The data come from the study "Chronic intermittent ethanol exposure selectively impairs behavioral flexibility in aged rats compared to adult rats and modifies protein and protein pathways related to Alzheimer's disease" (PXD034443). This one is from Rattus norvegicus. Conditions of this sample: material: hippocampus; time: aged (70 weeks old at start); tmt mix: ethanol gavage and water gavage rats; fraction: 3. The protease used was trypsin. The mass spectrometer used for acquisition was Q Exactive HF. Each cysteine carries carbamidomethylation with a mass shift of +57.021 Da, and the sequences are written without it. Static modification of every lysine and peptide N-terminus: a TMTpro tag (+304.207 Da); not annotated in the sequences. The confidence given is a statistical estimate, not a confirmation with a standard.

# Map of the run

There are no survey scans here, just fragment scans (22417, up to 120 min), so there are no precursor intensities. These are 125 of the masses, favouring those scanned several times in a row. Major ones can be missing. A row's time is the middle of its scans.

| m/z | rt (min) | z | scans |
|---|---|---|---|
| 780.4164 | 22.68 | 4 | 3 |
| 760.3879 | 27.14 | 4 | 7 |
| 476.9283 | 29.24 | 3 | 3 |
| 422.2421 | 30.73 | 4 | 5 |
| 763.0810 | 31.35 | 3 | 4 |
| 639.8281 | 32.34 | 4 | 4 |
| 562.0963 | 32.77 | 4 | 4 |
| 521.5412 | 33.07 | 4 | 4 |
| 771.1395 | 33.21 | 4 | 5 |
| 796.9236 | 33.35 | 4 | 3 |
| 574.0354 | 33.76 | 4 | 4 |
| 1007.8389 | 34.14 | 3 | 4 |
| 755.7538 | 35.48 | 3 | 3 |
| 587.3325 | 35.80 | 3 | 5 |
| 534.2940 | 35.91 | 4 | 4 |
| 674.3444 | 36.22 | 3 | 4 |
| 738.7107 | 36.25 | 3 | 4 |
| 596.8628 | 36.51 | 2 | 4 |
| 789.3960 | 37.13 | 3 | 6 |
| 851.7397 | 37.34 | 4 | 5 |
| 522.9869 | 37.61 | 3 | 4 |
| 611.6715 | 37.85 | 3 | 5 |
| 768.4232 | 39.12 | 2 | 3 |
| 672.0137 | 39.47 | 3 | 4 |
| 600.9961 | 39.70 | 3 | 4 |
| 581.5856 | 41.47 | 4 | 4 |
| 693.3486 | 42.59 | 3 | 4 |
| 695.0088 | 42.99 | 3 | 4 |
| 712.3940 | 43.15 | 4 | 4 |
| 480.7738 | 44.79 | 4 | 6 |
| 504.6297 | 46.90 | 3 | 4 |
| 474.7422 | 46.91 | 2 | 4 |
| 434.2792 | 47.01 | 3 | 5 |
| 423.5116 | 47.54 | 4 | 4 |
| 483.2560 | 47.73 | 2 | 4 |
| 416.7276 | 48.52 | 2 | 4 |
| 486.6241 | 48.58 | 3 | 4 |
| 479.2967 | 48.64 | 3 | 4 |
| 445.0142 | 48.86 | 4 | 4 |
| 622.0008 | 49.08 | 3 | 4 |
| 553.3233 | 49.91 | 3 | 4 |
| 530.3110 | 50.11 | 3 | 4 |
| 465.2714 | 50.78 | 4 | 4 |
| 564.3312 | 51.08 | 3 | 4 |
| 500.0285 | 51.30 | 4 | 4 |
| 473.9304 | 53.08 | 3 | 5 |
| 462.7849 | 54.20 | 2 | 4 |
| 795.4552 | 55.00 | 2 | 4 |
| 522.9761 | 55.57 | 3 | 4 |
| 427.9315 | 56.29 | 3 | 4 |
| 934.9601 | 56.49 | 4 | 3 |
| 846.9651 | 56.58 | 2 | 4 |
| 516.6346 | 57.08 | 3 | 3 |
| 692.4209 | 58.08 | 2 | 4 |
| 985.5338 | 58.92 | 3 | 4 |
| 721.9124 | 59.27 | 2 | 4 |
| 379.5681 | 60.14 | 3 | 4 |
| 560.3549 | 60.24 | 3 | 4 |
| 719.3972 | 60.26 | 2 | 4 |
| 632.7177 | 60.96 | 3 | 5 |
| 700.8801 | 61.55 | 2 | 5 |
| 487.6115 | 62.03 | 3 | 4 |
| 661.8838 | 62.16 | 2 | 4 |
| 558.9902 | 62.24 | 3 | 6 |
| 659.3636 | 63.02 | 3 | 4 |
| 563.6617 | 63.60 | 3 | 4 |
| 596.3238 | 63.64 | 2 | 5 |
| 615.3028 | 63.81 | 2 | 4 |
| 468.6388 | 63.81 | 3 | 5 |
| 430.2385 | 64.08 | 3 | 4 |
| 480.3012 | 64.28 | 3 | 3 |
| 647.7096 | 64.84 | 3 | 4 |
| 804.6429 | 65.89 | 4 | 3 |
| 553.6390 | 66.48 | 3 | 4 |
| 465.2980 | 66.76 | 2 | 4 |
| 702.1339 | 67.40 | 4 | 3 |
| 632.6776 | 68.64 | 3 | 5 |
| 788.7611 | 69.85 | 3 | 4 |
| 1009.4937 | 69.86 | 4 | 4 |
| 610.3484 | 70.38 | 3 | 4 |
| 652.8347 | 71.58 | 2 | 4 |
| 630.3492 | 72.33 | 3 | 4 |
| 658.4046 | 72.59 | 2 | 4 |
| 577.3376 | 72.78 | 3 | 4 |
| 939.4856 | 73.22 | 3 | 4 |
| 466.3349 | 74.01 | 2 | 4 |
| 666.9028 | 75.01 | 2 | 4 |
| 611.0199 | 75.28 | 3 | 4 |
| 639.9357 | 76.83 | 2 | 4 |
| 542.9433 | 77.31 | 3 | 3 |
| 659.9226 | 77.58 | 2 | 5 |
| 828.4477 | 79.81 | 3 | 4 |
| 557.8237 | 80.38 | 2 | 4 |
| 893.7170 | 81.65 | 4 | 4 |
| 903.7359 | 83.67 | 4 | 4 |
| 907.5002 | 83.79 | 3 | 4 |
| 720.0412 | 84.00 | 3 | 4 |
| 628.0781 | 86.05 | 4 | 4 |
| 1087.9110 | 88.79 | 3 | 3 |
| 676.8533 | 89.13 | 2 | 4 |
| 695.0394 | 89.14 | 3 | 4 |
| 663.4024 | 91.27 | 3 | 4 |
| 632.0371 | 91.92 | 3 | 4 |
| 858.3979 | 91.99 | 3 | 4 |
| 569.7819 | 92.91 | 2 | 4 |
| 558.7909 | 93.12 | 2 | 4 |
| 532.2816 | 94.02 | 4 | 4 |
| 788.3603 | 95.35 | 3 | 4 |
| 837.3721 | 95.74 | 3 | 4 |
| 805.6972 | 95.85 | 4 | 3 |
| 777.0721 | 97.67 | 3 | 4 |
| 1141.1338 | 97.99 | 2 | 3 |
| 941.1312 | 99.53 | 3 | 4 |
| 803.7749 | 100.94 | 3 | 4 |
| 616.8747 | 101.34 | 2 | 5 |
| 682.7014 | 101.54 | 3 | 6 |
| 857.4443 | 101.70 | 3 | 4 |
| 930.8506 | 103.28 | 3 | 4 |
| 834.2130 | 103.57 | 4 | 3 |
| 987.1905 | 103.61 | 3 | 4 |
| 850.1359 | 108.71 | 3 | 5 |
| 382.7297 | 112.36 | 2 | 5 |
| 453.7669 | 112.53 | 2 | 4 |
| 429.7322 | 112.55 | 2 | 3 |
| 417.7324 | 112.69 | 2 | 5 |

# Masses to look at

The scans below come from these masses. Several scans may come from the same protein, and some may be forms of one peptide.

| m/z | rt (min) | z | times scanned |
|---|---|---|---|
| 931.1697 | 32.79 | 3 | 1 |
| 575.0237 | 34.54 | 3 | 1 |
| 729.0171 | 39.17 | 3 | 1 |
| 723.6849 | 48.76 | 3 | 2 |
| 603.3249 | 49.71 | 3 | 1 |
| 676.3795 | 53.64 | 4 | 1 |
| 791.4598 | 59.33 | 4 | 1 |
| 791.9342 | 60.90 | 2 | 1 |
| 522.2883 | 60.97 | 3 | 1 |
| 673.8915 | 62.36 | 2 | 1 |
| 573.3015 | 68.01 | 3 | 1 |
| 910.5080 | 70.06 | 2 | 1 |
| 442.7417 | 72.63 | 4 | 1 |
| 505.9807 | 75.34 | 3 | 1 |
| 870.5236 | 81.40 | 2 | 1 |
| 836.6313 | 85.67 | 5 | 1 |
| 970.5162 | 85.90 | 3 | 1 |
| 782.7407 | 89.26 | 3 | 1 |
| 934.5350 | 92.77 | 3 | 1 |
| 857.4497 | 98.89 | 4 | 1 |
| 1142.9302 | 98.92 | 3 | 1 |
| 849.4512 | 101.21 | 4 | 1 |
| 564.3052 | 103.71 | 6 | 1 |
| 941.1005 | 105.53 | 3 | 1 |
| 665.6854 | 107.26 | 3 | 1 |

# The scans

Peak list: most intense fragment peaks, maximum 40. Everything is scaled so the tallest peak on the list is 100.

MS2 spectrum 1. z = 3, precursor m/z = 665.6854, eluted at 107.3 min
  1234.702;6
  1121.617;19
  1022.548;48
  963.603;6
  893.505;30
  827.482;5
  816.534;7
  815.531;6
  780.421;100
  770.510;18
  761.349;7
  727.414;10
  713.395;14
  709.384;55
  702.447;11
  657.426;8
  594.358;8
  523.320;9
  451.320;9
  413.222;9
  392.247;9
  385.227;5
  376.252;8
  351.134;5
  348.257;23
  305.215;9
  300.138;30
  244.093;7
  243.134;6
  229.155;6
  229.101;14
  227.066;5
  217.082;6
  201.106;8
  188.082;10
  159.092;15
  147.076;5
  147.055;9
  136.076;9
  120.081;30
Fragment annotation: 780.421: b5, 709.384: b4, 1022.548: b7, 300.138: internal PMA, 120.081: imm. F, 893.505: b6, 348.257: a1, 1121.617: b8, 229.101: internal PM, 413.222: internal IPMA, 523.320: b2, 305.215: intact tag, 376.252: b1, 594.358: b3, 201.106: internal PM-CO, 761.349: y7, 244.093: y2-H2O, 217.082: internal SE, 243.134: internal LE, 1234.702: b9
Leading candidate: AFADALEVIPMALSEN, high
Protein: T-complex protein 1 subunit epsilon (Cct5, Q68FQ0)

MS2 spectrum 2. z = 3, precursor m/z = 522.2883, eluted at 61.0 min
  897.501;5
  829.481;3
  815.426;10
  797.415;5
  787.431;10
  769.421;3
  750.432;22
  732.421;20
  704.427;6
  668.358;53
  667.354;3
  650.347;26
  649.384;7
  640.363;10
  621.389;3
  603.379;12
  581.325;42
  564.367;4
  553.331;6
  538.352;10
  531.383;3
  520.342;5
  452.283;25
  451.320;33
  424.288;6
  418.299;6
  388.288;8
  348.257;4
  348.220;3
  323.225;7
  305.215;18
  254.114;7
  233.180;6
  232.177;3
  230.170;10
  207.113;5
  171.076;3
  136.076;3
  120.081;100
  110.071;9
Fragment annotation: 120.081: imm. F, 668.358: b3, 581.325: b2, 451.320: y1, 650.347: b3-H2O, 452.283: b1, 750.432: y4, 732.421: y4-H2O, 305.215: intact tag, 603.379: y3-H2O, 640.363: a3, 538.352: y2, 787.431: a4, 815.426: b4, 424.288: a1, 553.331: a2, 520.342: y2-H2O, 797.415: b4-H2O, 897.501: y5, 621.389: y3, 171.076: internal T(-18.01)S
Leading candidate: FESFET(-18.01)SK, medium; else FESFETS(-18.01)K, very low
These differ only in where the modification sits.
Protein: 1-phosphatidylinositol 4,5-bisphosphate phosphodiesterase beta-1 (Plcb1, P10687)

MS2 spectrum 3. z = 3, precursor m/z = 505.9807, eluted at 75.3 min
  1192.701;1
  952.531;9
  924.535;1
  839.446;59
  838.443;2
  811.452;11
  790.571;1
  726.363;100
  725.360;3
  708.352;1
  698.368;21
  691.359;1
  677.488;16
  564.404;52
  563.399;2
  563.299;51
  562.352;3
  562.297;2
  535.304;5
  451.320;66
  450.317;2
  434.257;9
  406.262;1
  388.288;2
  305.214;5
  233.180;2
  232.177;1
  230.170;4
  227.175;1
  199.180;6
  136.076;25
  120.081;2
Fragment annotation: 726.363: b3, 451.320: y1, 839.446: b4, 564.404: y2, 563.299: b2, 136.076: imm. Y, 698.368: a3, 677.488: y3, 811.452: a4, 952.531: b5, 434.257: b1, 199.180: internal LL-CO, 535.304: a2, 305.214: intact tag, 227.175: internal LL, 924.535: a5, 790.571: y4, 406.262: a1, 708.352: b3-H2O
Leading candidate: EEYLLLK, high
Protein: IQ motif containing GTPase activating protein 2 (Iqgap2, A0A8I6AM38)

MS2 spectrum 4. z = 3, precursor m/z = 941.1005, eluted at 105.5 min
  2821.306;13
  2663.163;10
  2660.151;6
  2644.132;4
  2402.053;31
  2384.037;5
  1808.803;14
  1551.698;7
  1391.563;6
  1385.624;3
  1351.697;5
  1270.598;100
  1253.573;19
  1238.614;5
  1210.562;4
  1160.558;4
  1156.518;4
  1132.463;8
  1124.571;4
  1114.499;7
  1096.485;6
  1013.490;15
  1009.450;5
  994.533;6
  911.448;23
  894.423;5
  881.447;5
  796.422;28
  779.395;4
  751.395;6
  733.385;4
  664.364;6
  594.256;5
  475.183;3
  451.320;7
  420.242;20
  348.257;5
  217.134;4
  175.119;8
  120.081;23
Fragment annotation: 1270.598: y10, 2402.053: y19, 796.422: y6, 911.448: y7, 120.081: imm. F, 420.242: b1, 1253.573: y10-NH3, 1013.490: b6, 1808.803: y14, 175.119: y1, 1551.698: b10, 664.364: b3, 751.395: b4, 1009.450: y8-NH3, 594.256: internal PFSFD, 894.423: y7-NH3, 2384.037: y19-H2O, 1160.558: b7, 779.395: y6-NH3, 733.385: b4-H2O, 1156.518: y9-NH3, 1385.624: y11, 475.183: internal DPFD
Leading candidate: DPFSFDFFEDPFDDFFGNRR, high
Protein: DnaJ homolog subfamily B member 6 (Dnajb6, Q6AYU3)

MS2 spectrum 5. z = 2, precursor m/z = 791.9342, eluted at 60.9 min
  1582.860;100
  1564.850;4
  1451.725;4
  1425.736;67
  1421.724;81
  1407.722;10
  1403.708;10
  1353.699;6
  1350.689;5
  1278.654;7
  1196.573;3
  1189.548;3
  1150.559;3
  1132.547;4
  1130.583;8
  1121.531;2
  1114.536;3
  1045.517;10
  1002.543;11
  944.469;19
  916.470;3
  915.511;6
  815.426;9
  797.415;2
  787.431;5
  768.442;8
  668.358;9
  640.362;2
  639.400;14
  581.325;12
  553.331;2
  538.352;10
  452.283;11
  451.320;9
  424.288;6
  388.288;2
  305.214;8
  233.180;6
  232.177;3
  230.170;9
Fragment annotation: 1582.860: precursor, 944.469: b5, 639.400: y3, 581.325: b2, 1002.543: y6, 452.283: b1, 1045.517: b6, 538.352: y2, 668.358: b3, 451.320: y1, 815.426: b4, 768.442: y4, 305.214: intact tag, 424.288: a1, 915.511: y5, 787.431: a4, 1132.547: b7, 916.470: a5, 1114.536: b7-H2O, 553.331: a2, 797.415: b4-H2O, 640.362: a3
Leading candidate: FESFETSK, high
Protein: 1-phosphatidylinositol 4,5-bisphosphate phosphodiesterase beta-1 (Plcb1, P10687)

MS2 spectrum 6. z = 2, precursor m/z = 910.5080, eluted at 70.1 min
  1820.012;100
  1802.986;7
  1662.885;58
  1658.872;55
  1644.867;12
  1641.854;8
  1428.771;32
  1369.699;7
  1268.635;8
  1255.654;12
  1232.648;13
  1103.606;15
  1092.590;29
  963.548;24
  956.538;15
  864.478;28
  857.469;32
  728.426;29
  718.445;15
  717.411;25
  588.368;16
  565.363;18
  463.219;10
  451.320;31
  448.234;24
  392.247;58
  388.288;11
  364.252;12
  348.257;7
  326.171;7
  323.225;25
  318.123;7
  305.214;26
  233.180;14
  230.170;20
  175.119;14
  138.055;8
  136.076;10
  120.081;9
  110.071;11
Fragment annotation: 1820.012: precursor, 392.247: b1, 1428.771: y9, 857.469: y4, 451.320: y1, 1092.590: b7, 728.426: y3, 864.478: b5, 305.214: intact tag, 717.411: b4, 963.548: b6, 565.363: y2, 588.368: b3, 956.538: y5, 1103.606: y6, 1232.648: y7, 1255.654: b8, 364.252: a1, 136.076: imm. Y, 120.081: imm. F, 326.171: internal PVE, 1369.699: b9
Leading candidate: SPVEFVEYNK, high
Protein: 1-phosphatidylinositol 4,5-bisphosphate phosphodiesterase beta-1 (Plcb1, P10687)

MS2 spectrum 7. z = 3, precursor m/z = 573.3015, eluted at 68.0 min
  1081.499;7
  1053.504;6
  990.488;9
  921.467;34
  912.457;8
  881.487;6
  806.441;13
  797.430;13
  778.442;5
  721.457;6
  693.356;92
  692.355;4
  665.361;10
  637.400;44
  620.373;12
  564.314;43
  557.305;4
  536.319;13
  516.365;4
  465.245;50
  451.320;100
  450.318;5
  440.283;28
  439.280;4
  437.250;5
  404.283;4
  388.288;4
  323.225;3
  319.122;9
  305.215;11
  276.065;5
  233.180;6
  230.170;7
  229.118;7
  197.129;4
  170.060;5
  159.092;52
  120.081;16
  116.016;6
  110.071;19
Fragment annotation: 451.320: y1, 693.356: b3, 159.092: imm. W, 465.245: b1, 637.400: y2, 564.314: b2, 921.467: b5, 806.441: b4, 536.319: a2, 797.430: y3, 620.373: y2-NH3, 305.215: intact tag, 665.361: a3, 912.457: y4, 229.118: internal VE, 1081.499: b6, 1053.504: a6, 437.250: a1, 276.065: internal DC, 778.442: a4
Leading candidate: CVELDCWK, high
Protein: 1-phosphatidylinositol 4,5-bisphosphate phosphodiesterase beta-1 (Plcb1, P10687) (or a close relative)

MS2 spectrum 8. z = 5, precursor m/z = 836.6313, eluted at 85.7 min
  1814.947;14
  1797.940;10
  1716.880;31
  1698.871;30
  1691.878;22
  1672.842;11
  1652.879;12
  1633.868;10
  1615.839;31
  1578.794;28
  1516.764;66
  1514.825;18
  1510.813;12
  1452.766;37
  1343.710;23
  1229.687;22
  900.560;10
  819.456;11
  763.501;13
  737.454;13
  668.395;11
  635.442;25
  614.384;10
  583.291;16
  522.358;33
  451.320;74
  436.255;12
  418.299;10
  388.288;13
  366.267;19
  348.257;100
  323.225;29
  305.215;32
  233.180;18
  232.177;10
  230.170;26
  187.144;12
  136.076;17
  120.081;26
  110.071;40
Fragment annotation: 451.320: y1, 1516.764: b8, 110.071: imm. H, 1452.766: b8-CH4SO, 522.358: y2, 305.215: intact tag, 1615.839: b9, 1716.880: b10, 1698.871: b10-H2O, 1578.794: y11, 635.442: y3, 1691.878: y12, 1229.687: b5, 583.291: b2, 763.501: y4, 436.255: b1, 1652.879: b10-CH4SO, 900.560: y5, 1797.940: b11-H2O
Leading candidate: MM(+15.99)VDKDGDVTVTNDGATILSMMDVDHQIAK, fairly high
Protein: T-complex protein 1 subunit epsilon (Cct5, Q68FQ0)

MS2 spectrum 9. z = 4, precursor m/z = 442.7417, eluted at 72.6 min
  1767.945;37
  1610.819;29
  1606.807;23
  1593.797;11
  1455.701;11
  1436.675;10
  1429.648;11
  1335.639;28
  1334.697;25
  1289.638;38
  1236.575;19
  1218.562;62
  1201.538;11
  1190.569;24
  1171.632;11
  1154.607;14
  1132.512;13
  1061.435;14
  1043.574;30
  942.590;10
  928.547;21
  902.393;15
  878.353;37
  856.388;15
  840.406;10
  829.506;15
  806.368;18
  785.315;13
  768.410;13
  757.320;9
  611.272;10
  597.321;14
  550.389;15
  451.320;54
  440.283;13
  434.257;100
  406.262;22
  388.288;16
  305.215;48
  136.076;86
Fragment annotation: none
Leading candidate: unidentified

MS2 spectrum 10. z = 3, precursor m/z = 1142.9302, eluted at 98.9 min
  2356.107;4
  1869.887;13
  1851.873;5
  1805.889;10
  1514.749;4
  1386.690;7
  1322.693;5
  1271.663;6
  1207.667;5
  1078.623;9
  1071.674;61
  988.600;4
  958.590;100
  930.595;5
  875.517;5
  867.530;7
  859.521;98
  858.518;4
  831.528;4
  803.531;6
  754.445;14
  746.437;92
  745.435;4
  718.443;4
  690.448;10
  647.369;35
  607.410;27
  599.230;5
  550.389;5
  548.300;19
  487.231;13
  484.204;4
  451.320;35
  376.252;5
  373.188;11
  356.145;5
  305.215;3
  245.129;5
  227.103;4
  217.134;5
Fragment annotation: 958.590: b7, 859.521: b6, 746.437: b5, 1071.674: b8, 451.320: y1, 647.369: b4, 607.410: y3, 548.300: b3, 754.445: y4, 1869.887: y13, 487.231: internal PFQN, 373.188: internal PFQ, 1805.889: y13-CH4SO, 690.448: y4-CH4SO, 1078.623: y7-CH4SO, 1386.690: y9, 867.530: y5, 1271.663: y8, 803.531: y5-CH4SO, 1322.693: y9-CH4SO, 599.230: internal PEEQD, 217.134: internal PF-CO, 245.129: internal PF, 550.389: y2, 1207.667: y8-CH4SO, 356.145: internal PEE, 1851.873: y13-H2O, 930.595: a7, 376.252: b1, 227.103: internal PE, 1514.749: y10, 718.443: a5, 2356.107: y17, 484.204: internal PEEQ, 831.528: a6, 305.215: intact tag
Leading candidate: AGDVVLVIPFQNPEEQDEGW(+31.99)LM(+15.99)GVK, fairly high
Protein: Myc box-dependent-interacting protein 1 (Bin1, O08839)

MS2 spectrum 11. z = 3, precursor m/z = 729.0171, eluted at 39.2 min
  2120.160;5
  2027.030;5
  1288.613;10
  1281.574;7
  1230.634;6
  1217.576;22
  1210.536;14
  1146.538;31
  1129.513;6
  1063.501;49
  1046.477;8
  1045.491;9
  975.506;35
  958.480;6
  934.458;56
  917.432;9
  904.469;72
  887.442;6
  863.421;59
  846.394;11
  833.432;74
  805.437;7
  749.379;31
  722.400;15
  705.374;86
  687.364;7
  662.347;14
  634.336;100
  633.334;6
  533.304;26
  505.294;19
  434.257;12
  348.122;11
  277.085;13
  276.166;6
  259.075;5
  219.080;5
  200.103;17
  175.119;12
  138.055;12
Fragment annotation: 634.336: b3, 705.374: b4, 833.432: b5, 904.469: b6, 863.421: y8, 934.458: y9, 1063.501: y10, 975.506: b7, 1146.538: y11-CH4SO, 749.379: y7, 533.304: y5, 1217.576: y12-CH4SO, 505.294: b2, 200.103: internal AQ, 662.347: y6, 1210.536: y11, 277.085: internal M(+15.99)E, 175.119: y1, 434.257: b1, 846.394: y8-NH3, 348.122: internal AM(+15.99)E, 1288.613: y13-CH4SO, 917.432: y9-NH3, 1045.491: y10-H2O, 1046.477: y10-NH3, 687.364: b4-H2O, 805.437: a5, 1281.574: y12, 276.166: y2, 958.480: b7-NH3, 887.442: b6-NH3, 219.080: internal AM(+15.99), 259.075: internal M(+15.99)E-H2O
Leading candidate: EAEAQAAM(+15.99)EANSEGSLTR, high
Protein: Complexin-1 (Cplx1, P63041)

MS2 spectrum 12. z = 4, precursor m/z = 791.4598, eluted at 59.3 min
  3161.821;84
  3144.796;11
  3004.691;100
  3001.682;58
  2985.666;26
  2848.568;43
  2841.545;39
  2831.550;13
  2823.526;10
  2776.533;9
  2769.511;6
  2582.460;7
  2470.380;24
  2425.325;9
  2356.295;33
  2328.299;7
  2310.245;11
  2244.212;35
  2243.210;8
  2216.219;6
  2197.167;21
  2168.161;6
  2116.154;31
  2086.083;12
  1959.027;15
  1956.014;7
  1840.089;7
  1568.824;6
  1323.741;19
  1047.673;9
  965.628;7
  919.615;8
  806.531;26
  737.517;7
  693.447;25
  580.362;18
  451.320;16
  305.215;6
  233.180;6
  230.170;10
Fragment annotation: 2244.212: b11, 2116.154: b10, 806.531: y4, 693.447: y3, 2470.380: b13, 1323.741: b6, 580.362: y2, 451.320: y1, 1047.673: y6, 919.615: y5, 1840.089: y10, 737.517: b1, 965.628: b3, 2216.219: a11, 305.215: intact tag, 1568.824: b8
Leading candidate: KVENEDMNKDQILLEK, high
Protein: Septin-2 (Septin2, Q91Y81)

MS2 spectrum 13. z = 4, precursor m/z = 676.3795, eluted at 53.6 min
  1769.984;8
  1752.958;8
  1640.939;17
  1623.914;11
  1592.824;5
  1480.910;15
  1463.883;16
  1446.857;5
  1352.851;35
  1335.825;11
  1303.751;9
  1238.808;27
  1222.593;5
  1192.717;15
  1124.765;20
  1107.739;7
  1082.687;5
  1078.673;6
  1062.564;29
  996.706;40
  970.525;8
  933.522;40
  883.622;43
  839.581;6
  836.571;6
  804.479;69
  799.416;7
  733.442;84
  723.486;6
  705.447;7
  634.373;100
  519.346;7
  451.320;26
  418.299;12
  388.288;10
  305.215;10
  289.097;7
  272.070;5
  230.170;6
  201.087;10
Fragment annotation: 634.373: b3, 733.442: b4, 804.479: b5, 883.622: y2, 933.522: b6, 996.706: y3, 1352.851: y6, 1062.564: b7, 1238.808: y5, 451.320: y1, 1124.765: y4, 1640.939: y8, 1463.883: y7-NH3, 1480.910: y7, 418.299: b1, 1335.825: y6-NH3, 1623.914: y8-NH3, 201.087: internal AE, 305.215: intact tag, 1752.958: y9-NH3, 1769.984: y9, 705.447: a4, 519.346: b2, 1107.739: y4-NH3, 289.097: internal CQ, 1222.593: b8
Leading candidate: LTDVAEECQNNQLKK, high
Protein: 1-phosphatidylinositol 4,5-bisphosphate phosphodiesterase beta-1 (Plcb1, P10687)

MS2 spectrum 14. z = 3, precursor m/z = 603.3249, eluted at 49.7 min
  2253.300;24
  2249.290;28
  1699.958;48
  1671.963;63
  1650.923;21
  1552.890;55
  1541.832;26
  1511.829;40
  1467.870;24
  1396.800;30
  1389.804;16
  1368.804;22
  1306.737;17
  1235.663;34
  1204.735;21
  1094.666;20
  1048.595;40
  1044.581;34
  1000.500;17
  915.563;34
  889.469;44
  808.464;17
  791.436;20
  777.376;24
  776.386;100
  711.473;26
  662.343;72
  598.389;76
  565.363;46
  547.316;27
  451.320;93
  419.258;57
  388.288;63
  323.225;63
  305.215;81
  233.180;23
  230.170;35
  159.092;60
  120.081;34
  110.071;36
Fragment annotation: none
Leading candidate: unknown

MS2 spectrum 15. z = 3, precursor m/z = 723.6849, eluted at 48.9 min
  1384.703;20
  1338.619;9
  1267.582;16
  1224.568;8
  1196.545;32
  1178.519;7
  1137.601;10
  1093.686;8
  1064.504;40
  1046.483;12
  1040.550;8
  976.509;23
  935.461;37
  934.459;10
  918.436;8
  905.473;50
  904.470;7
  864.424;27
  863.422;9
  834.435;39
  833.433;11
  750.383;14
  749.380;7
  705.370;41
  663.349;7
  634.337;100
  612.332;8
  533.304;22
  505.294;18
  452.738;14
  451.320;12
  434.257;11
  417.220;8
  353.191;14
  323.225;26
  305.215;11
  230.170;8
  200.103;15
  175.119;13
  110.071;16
Relative to scan 11, the neutral mass is about 16.00 Da lighter. The peaks in common include that scan's b4, b5, b6, y1, y5, y7, y8 and y9.
Fragment annotation: 634.337: b3, 705.370: b4, 533.304: y5, 505.294: b2, 175.119: y1, 1046.483: y10-NH3, 305.215: intact tag, 434.257: b1, 833.433: b5, 934.459: y9, 863.422: y8, 904.470: b6, 749.380: y7
Leading candidate: EAEAQAAMEANSEGSLTR, high
Protein: Complexin-1 (Cplx1, P63041)

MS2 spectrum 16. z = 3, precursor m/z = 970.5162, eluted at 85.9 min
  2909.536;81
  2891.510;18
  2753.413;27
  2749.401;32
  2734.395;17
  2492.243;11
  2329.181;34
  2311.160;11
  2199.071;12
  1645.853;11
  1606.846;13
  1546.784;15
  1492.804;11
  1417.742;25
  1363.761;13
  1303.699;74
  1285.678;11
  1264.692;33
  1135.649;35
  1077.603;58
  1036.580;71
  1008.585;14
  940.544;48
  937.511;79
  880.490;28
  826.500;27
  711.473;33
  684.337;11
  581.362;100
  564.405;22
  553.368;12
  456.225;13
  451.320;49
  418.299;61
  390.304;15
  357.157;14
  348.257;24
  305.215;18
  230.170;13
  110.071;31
Fragment annotation: 581.362: b2, 2909.536: precursor, 937.511: b5, 1303.699: y8, 1036.580: b6, 418.299: b1, 1077.603: y6, 451.320: y1, 940.544: y5, 1135.649: b7, 2329.181: y17, 711.473: y3, 1264.692: b8, 110.071: imm. H, 880.490: b4, 826.500: y4, 1417.742: y9, 564.405: y2, 305.215: intact tag, 1546.784: y10, 390.304: a1, 357.157: internal PW(+15.99)G, 1008.585: a6, 1606.846: b11, 456.225: internal PW(+15.99)GV, 1363.761: b9, 2199.071: b16, 553.368: a2, 2492.243: y18, 1645.853: y11, 684.337: internal PW(+15.99)GVVE, 1492.804: b10, 1285.678: y8-H2O, 2311.160: y17-H2O
Leading candidate: LYPW(+15.99)GVVEVENPEHNDFLK, low; else LYP(+15.99)WGVVEVENPEHNDFLK, very low
These differ only in where the modification sits.
Protein: Septin-2 (Septin2, Q91Y81), if the peptide is right

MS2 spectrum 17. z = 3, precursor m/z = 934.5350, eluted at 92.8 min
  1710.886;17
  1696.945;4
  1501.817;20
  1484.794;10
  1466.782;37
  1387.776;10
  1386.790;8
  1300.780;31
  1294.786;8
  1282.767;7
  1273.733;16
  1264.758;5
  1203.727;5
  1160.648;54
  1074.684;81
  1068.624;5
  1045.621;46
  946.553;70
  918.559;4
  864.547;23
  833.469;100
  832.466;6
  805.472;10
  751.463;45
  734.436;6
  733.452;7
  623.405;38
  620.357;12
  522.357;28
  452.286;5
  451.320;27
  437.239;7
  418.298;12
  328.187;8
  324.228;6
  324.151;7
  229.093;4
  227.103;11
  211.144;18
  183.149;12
Fragment annotation: 833.469: b5, 1074.684: y7, 946.553: b6, 1160.648: b8, 1045.621: b7, 751.463: y4, 623.405: y3, 1300.780: y9, 522.357: y2, 451.320: y1, 864.547: y5, 1501.817: b11, 211.144: internal PL, 1710.886: b13-NH3, 1273.733: b9, 620.357: b3, 183.149: internal PL-CO, 418.298: b1, 227.103: internal PE, 805.472: a5, 1387.776: b10, 1484.794: b11-NH3, 328.187: internal LVD, 437.239: internal PEPL, 1282.767: y9-H2O, 733.452: y4-H2O, 734.436: y4-NH3, 324.228: internal PLI, 452.286: internal PLIQ, 1203.727: y8, 918.559: a6, 229.093: internal NN
Leading candidate: ISDNVLVDINNPEPLIQTAK, high
Protein: T-complex protein 1 subunit epsilon (Cct5, Q68FQ0)

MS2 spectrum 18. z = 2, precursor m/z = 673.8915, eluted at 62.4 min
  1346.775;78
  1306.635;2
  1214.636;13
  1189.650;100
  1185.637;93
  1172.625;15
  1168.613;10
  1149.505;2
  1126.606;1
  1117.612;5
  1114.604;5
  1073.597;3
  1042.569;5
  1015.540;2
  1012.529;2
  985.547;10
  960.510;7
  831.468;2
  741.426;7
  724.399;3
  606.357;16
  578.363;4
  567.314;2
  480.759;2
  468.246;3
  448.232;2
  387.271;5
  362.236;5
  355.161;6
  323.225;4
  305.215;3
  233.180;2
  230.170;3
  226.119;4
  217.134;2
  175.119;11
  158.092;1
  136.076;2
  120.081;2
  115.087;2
Fragment annotation: 1346.775: precursor, 606.357: b3, 175.119: y1, 985.547: y8, 741.426: y6, 960.510: b6, 362.236: b1, 387.271: y3, 578.363: a3, 724.399: y6-NH3, 1073.597: b7, 305.215: intact tag, 831.468: b5, 120.081: imm. F, 158.092: y1-NH3
Leading candidate: GPFPQELVR, high
Protein: Cadherin-2 (Cdh2, Q9Z1Y3)

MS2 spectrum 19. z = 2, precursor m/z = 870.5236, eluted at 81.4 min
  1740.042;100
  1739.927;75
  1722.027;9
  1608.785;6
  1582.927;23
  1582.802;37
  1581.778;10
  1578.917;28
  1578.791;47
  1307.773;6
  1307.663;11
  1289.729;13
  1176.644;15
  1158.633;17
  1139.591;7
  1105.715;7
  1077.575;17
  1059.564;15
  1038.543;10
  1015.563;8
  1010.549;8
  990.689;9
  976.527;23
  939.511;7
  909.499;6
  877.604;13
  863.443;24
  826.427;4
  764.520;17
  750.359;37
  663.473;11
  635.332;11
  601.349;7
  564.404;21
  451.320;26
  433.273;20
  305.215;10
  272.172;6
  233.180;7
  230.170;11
Fragment annotation: 1740.042: precursor, 750.359: b4, 451.320: y1, 863.443: b5, 976.527: b6, 564.404: y2, 433.273: b1, 1077.575: b7, 764.520: y4, 1158.633: b8-H2O, 1059.564: b7-H2O, 1176.644: b8, 1289.729: b9, 877.604: y5, 635.332: b3, 663.473: y3, 305.215: intact tag, 990.689: y6, 1105.715: y7, 1307.773: y9
Leading candidate: QSDDILTVLK, high
Protein: IQ motif containing GTPase activating protein 2 (Iqgap2, A0A8I6AM38)
Probable second peptide in the scan: QYETLAEMVVPR (2+, m/z 870.47): 272.172: y2, 601.349: y5, 826.427: b4, 939.511: b5, 1010.549: b6, 1015.563: y9, 1139.591: b7, 1307.663: y11

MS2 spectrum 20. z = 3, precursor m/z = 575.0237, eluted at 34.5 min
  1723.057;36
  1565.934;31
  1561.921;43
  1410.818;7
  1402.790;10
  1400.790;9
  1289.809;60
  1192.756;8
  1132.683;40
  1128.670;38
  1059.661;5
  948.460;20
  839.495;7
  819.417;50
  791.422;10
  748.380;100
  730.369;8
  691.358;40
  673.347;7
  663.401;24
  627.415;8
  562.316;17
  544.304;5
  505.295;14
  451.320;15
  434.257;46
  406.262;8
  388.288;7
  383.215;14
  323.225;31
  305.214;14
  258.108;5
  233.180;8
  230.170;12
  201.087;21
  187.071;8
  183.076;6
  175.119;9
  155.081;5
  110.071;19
Fragment annotation: 1289.809: y6, 434.257: b1, 1723.057: precursor, 663.401: y3, 451.320: y1, 305.214: intact tag, 406.262: a1, 1192.756: y5
Leading candidate: EPPKPDK, high
Protein: NCK-associated protein 5-like (Nckap5l, A0A0G2K5W1)

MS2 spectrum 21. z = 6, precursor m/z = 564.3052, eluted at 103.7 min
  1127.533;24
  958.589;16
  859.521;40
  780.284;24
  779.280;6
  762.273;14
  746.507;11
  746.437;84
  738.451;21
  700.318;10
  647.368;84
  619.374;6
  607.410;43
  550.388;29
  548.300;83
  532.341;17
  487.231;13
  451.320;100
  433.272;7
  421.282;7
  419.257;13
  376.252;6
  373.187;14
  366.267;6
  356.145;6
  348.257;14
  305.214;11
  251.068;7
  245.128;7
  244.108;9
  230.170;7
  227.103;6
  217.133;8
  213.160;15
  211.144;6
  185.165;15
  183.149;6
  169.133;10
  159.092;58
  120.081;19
Fragment annotation: 451.320: y1, 746.437: b5, 647.368: b4, 548.300: b3, 159.092: imm. W, 607.410: y3, 859.521: b6, 550.388: y2, 738.451: y4, 120.081: imm. F, 958.589: b7, 213.160: internal VL, 185.165: internal VL-CO, 373.187: internal PFQ, 348.257: a1, 487.231: internal PFQN, 305.214: intact tag, 244.108: internal GW, 217.133: internal PF-CO, 433.272: b2, 245.128: internal PF, 356.145: internal PEE, 227.103: internal PE, 211.144: internal IP, 183.149: internal IP-CO, 619.374: a4, 376.252: b1
Leading candidate: AGDVVLVIPFQNPEEQDEGWLMGVK at M+2, fairly high
Protein: Myc box-dependent-interacting protein 1 (Bin1, O08839)

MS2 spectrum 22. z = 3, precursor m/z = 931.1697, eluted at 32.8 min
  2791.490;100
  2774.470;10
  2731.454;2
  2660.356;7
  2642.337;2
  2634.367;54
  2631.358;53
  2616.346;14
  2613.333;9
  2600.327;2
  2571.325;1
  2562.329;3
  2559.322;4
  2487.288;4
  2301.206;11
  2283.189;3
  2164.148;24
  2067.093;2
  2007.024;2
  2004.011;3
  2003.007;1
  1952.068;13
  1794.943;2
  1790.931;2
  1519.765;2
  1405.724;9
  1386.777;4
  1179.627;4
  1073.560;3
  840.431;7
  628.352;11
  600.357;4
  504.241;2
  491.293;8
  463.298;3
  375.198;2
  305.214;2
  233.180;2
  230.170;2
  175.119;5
Fragment annotation: 2791.490: precursor, 2164.148: y13, 1952.068: y11, 2301.206: y14, 628.352: b2, 1405.724: y9, 491.293: b1, 840.431: b4, 175.119: y1, 1386.777: b6, 1179.627: y7, 600.357: a2, 2283.189: y14-H2O, 463.298: a1, 2067.093: y12, 375.198: y3, 305.214: intact tag, 1519.765: y10, 504.241: y4
Leading candidate: WHPDKNPENKEEAER, high
Protein: DnaJ homolog subfamily B member 6 (Dnajb6, Q6AYU3)

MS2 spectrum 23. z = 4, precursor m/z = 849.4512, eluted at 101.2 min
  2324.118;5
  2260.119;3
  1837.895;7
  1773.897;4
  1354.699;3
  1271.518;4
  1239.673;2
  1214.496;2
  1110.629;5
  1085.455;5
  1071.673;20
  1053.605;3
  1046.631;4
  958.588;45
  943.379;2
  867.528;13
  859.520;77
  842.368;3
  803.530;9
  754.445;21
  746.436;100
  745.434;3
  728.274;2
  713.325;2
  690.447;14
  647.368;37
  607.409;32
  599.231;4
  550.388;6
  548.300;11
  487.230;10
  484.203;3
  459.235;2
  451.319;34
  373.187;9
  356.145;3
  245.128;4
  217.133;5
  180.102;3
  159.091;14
Compared with scan 10, this peptide measures about 31.99 Da lighter. The peaks in common include that scan's b6, b7, b8, y1, y2, y3, y4 and y5. Shifted by that mass: scan 10's y8 to 1239.673, y9 to 1354.699, y13 to 1837.895, y17 to 2324.118.
Fragment annotation: 746.436: b5, 859.520: b6, 958.588: b7, 647.368: b4, 451.319: y1, 607.409: y3, 754.445: y4, 1071.673: b8, 690.447: y4-CH4SO, 159.091: imm. W, 867.528: y5, 548.300: b3, 487.230: internal PFQN, 373.187: internal PFQ, 803.530: y5-CH4SO, 1837.895: y13, 550.388: y2, 1110.629: y7, 217.133: internal PF-CO, 2324.118: y17, 1773.897: y13-CH4SO, 245.128: internal PF, 1046.631: y7-CH4SO, 599.231: internal PEEQD, 356.145: internal PEE, 2260.119: y17-CH4SO, 484.203: internal PEEQ, 1053.605: y6, 1354.699: y9, 728.274: internal PEEQDE, 1239.673: y8, 713.325: internal PFQNPE
Leading candidate: AGDVVLVIPFQNPEEQDEGWLM(+15.99)GVK, high
Protein: Myc box-dependent-interacting protein 1 (Bin1, O08839)

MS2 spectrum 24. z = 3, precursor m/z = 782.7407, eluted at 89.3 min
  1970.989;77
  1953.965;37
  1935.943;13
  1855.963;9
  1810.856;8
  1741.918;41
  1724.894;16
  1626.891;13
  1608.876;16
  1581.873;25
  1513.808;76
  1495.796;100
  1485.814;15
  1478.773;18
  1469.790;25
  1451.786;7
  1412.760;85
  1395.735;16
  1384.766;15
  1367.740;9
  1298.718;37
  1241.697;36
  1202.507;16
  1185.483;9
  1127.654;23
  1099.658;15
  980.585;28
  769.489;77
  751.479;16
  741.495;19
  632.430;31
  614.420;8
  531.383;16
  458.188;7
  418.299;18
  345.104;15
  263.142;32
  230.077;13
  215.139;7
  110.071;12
Fragment annotation: 1495.796: b11-H2O, 1412.760: b10, 769.489: b4, 1970.989: b15, 1513.808: b11, 1741.918: b13, 1298.718: b9, 1953.965: b15-NH3, 1241.697: b8, 263.142: y2, 632.430: b3, 980.585: b6, 1127.654: b7, 741.495: a4, 418.299: b1, 1395.735: b10-NH3, 751.479: b4-H2O, 1724.894: b13-NH3, 531.383: b2, 1608.876: b12-H2O, 345.104: internal DND, 1099.658: a7, 1384.766: a10, 1485.814: a11, 1626.891: b12, 230.077: internal DN, 110.071: imm. H, 1855.963: b14, 614.420: b3-H2O, 215.139: internal IT, 458.188: internal LDND
Leading candidate: IITHPNFNGNTLDNDIML, high
Protein: Trypsin (P00761, Sus scrofa), a common contaminant

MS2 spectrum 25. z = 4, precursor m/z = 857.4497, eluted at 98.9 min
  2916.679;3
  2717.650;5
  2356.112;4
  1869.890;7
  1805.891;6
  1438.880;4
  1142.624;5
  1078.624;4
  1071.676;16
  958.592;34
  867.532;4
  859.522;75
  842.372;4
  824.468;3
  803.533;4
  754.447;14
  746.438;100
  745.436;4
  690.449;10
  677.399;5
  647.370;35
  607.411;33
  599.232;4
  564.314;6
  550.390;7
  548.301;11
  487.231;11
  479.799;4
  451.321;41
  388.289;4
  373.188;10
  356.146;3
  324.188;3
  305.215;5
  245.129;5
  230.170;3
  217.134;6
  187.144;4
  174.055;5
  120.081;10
The same neutral mass as scan 10, in a different charge state and at about the same time. The peaks in common include that scan's b8, y1, y2, y3, y4, y5, y13 and y17.
Fragment annotation: 746.438: b5, 859.522: b6, 451.321: y1, 647.370: b4, 958.592: b7, 607.411: y3, 1071.676: b8, 754.447: y4, 548.301: b3, 487.231: internal PFQN, 373.188: internal PFQ, 120.081: imm. F, 690.449: y4-CH4SO, 1869.890: y13, 550.390: y2, 217.134: internal PF-CO, 1805.891: y13-CH4SO, 305.215: intact tag, 245.129: internal PF, 1142.624: y7, 1078.624: y7-CH4SO, 867.532: y5, 599.232: internal PEEQD, 803.533: y5-CH4SO, 2356.112: y17, 356.146: internal PEE
Leading candidate: AGDVVLVIPFQNPEEQDEGW(+31.99)LM(+15.99)GVK, fairly high
Protein: Myc box-dependent-interacting protein 1 (Bin1, O08839)

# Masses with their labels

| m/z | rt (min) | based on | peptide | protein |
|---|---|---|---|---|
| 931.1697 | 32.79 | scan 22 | WHPDKNPENKEEAER | Dnajb6 |
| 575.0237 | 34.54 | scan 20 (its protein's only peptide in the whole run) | EPPKPDK | Nckap5l (rests on one peptide) |
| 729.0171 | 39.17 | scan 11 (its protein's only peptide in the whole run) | EAEAQAAM(+15.99)EANSEGSLTR | Cplx1 (rests on one peptide) |
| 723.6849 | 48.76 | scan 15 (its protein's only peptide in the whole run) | EAEAQAAMEANSEGSLTR | Cplx1 (rests on one peptide) |
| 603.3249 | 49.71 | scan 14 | unknown | - |
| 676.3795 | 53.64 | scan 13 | LTDVAEECQNNQLKK | Plcb1 |
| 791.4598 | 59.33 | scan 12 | KVENEDMNKDQILLEK | Septin2 |
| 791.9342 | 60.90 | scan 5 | FESFETSK | Plcb1 |
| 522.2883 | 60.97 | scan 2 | FESFET(-18.01)SK (site uncertain) | Plcb1 |
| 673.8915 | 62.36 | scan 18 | GPFPQELVR | Cdh2 |
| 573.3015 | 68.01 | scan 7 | CVELDCWK | Plcb1 (or a close relative) |
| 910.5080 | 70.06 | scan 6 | SPVEFVEYNK | Plcb1 |
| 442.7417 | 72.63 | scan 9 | unknown | - |
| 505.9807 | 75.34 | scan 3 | EEYLLLK | Iqgap2 |
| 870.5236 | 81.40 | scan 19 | QSDDILTVLK | Iqgap2 |
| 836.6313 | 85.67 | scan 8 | MM(+15.99)VDKDGDVTVTNDGATILSMMDVDHQIAK | Cct5 |
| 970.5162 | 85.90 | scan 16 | LYPW(+15.99)GVVEVENPEHNDFLK (uncertain) | Septin2, if the peptide is right |
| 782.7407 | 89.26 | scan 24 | IITHPNFNGNTLDNDIML | Trypsin (P00761) of Sus scrofa, a contaminant |
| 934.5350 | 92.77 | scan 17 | ISDNVLVDINNPEPLIQTAK | Cct5 |
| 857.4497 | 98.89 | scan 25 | AGDVVLVIPFQNPEEQDEGW(+31.99)LM(+15.99)GVK | Bin1 |
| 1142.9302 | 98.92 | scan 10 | AGDVVLVIPFQNPEEQDEGW(+31.99)LM(+15.99)GVK | Bin1 |
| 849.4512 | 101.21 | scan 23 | AGDVVLVIPFQNPEEQDEGWLM(+15.99)GVK | Bin1 |
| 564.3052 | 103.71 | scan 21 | AGDVVLVIPFQNPEEQDEGWLMGVK at M+2 | Bin1 |
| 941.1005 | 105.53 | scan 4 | DPFSFDFFEDPFDDFFGNRR | Dnajb6 |
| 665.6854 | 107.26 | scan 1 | AFADALEVIPMALSEN | Cct5 |

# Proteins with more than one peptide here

- Scans 1, 8 and 17: 3 peptides of T-complex protein 1 subunit epsilon (Cct5, Q68FQ0). These scans cover residues 60-89, 151-170 and 450-465 of its 541 residues.
- Scans 2, 5, 6, 7 and 13: 4 peptides of 1-phosphatidylinositol 4,5-bisphosphate phosphodiesterase beta-1 (Plcb1, P10687). These scans cover residues 359-366, 552-559, 582-591 and 1042-1056 of its 1216 residues. 1 of the peptides could also come from a close relative.
- Scans 3 and 19: 2 peptides of IQ motif containing GTPase activating protein 2 (Iqgap2, A0A8I6AM38). These scans cover residues 553-562 and 931-937 of its 1575 residues.
- Scans 4 and 22: 2 peptides of DnaJ homolog subfamily B member 6 (Dnajb6, Q6AYU3). These scans cover residues 30-44 and 109-128 of its 357 residues.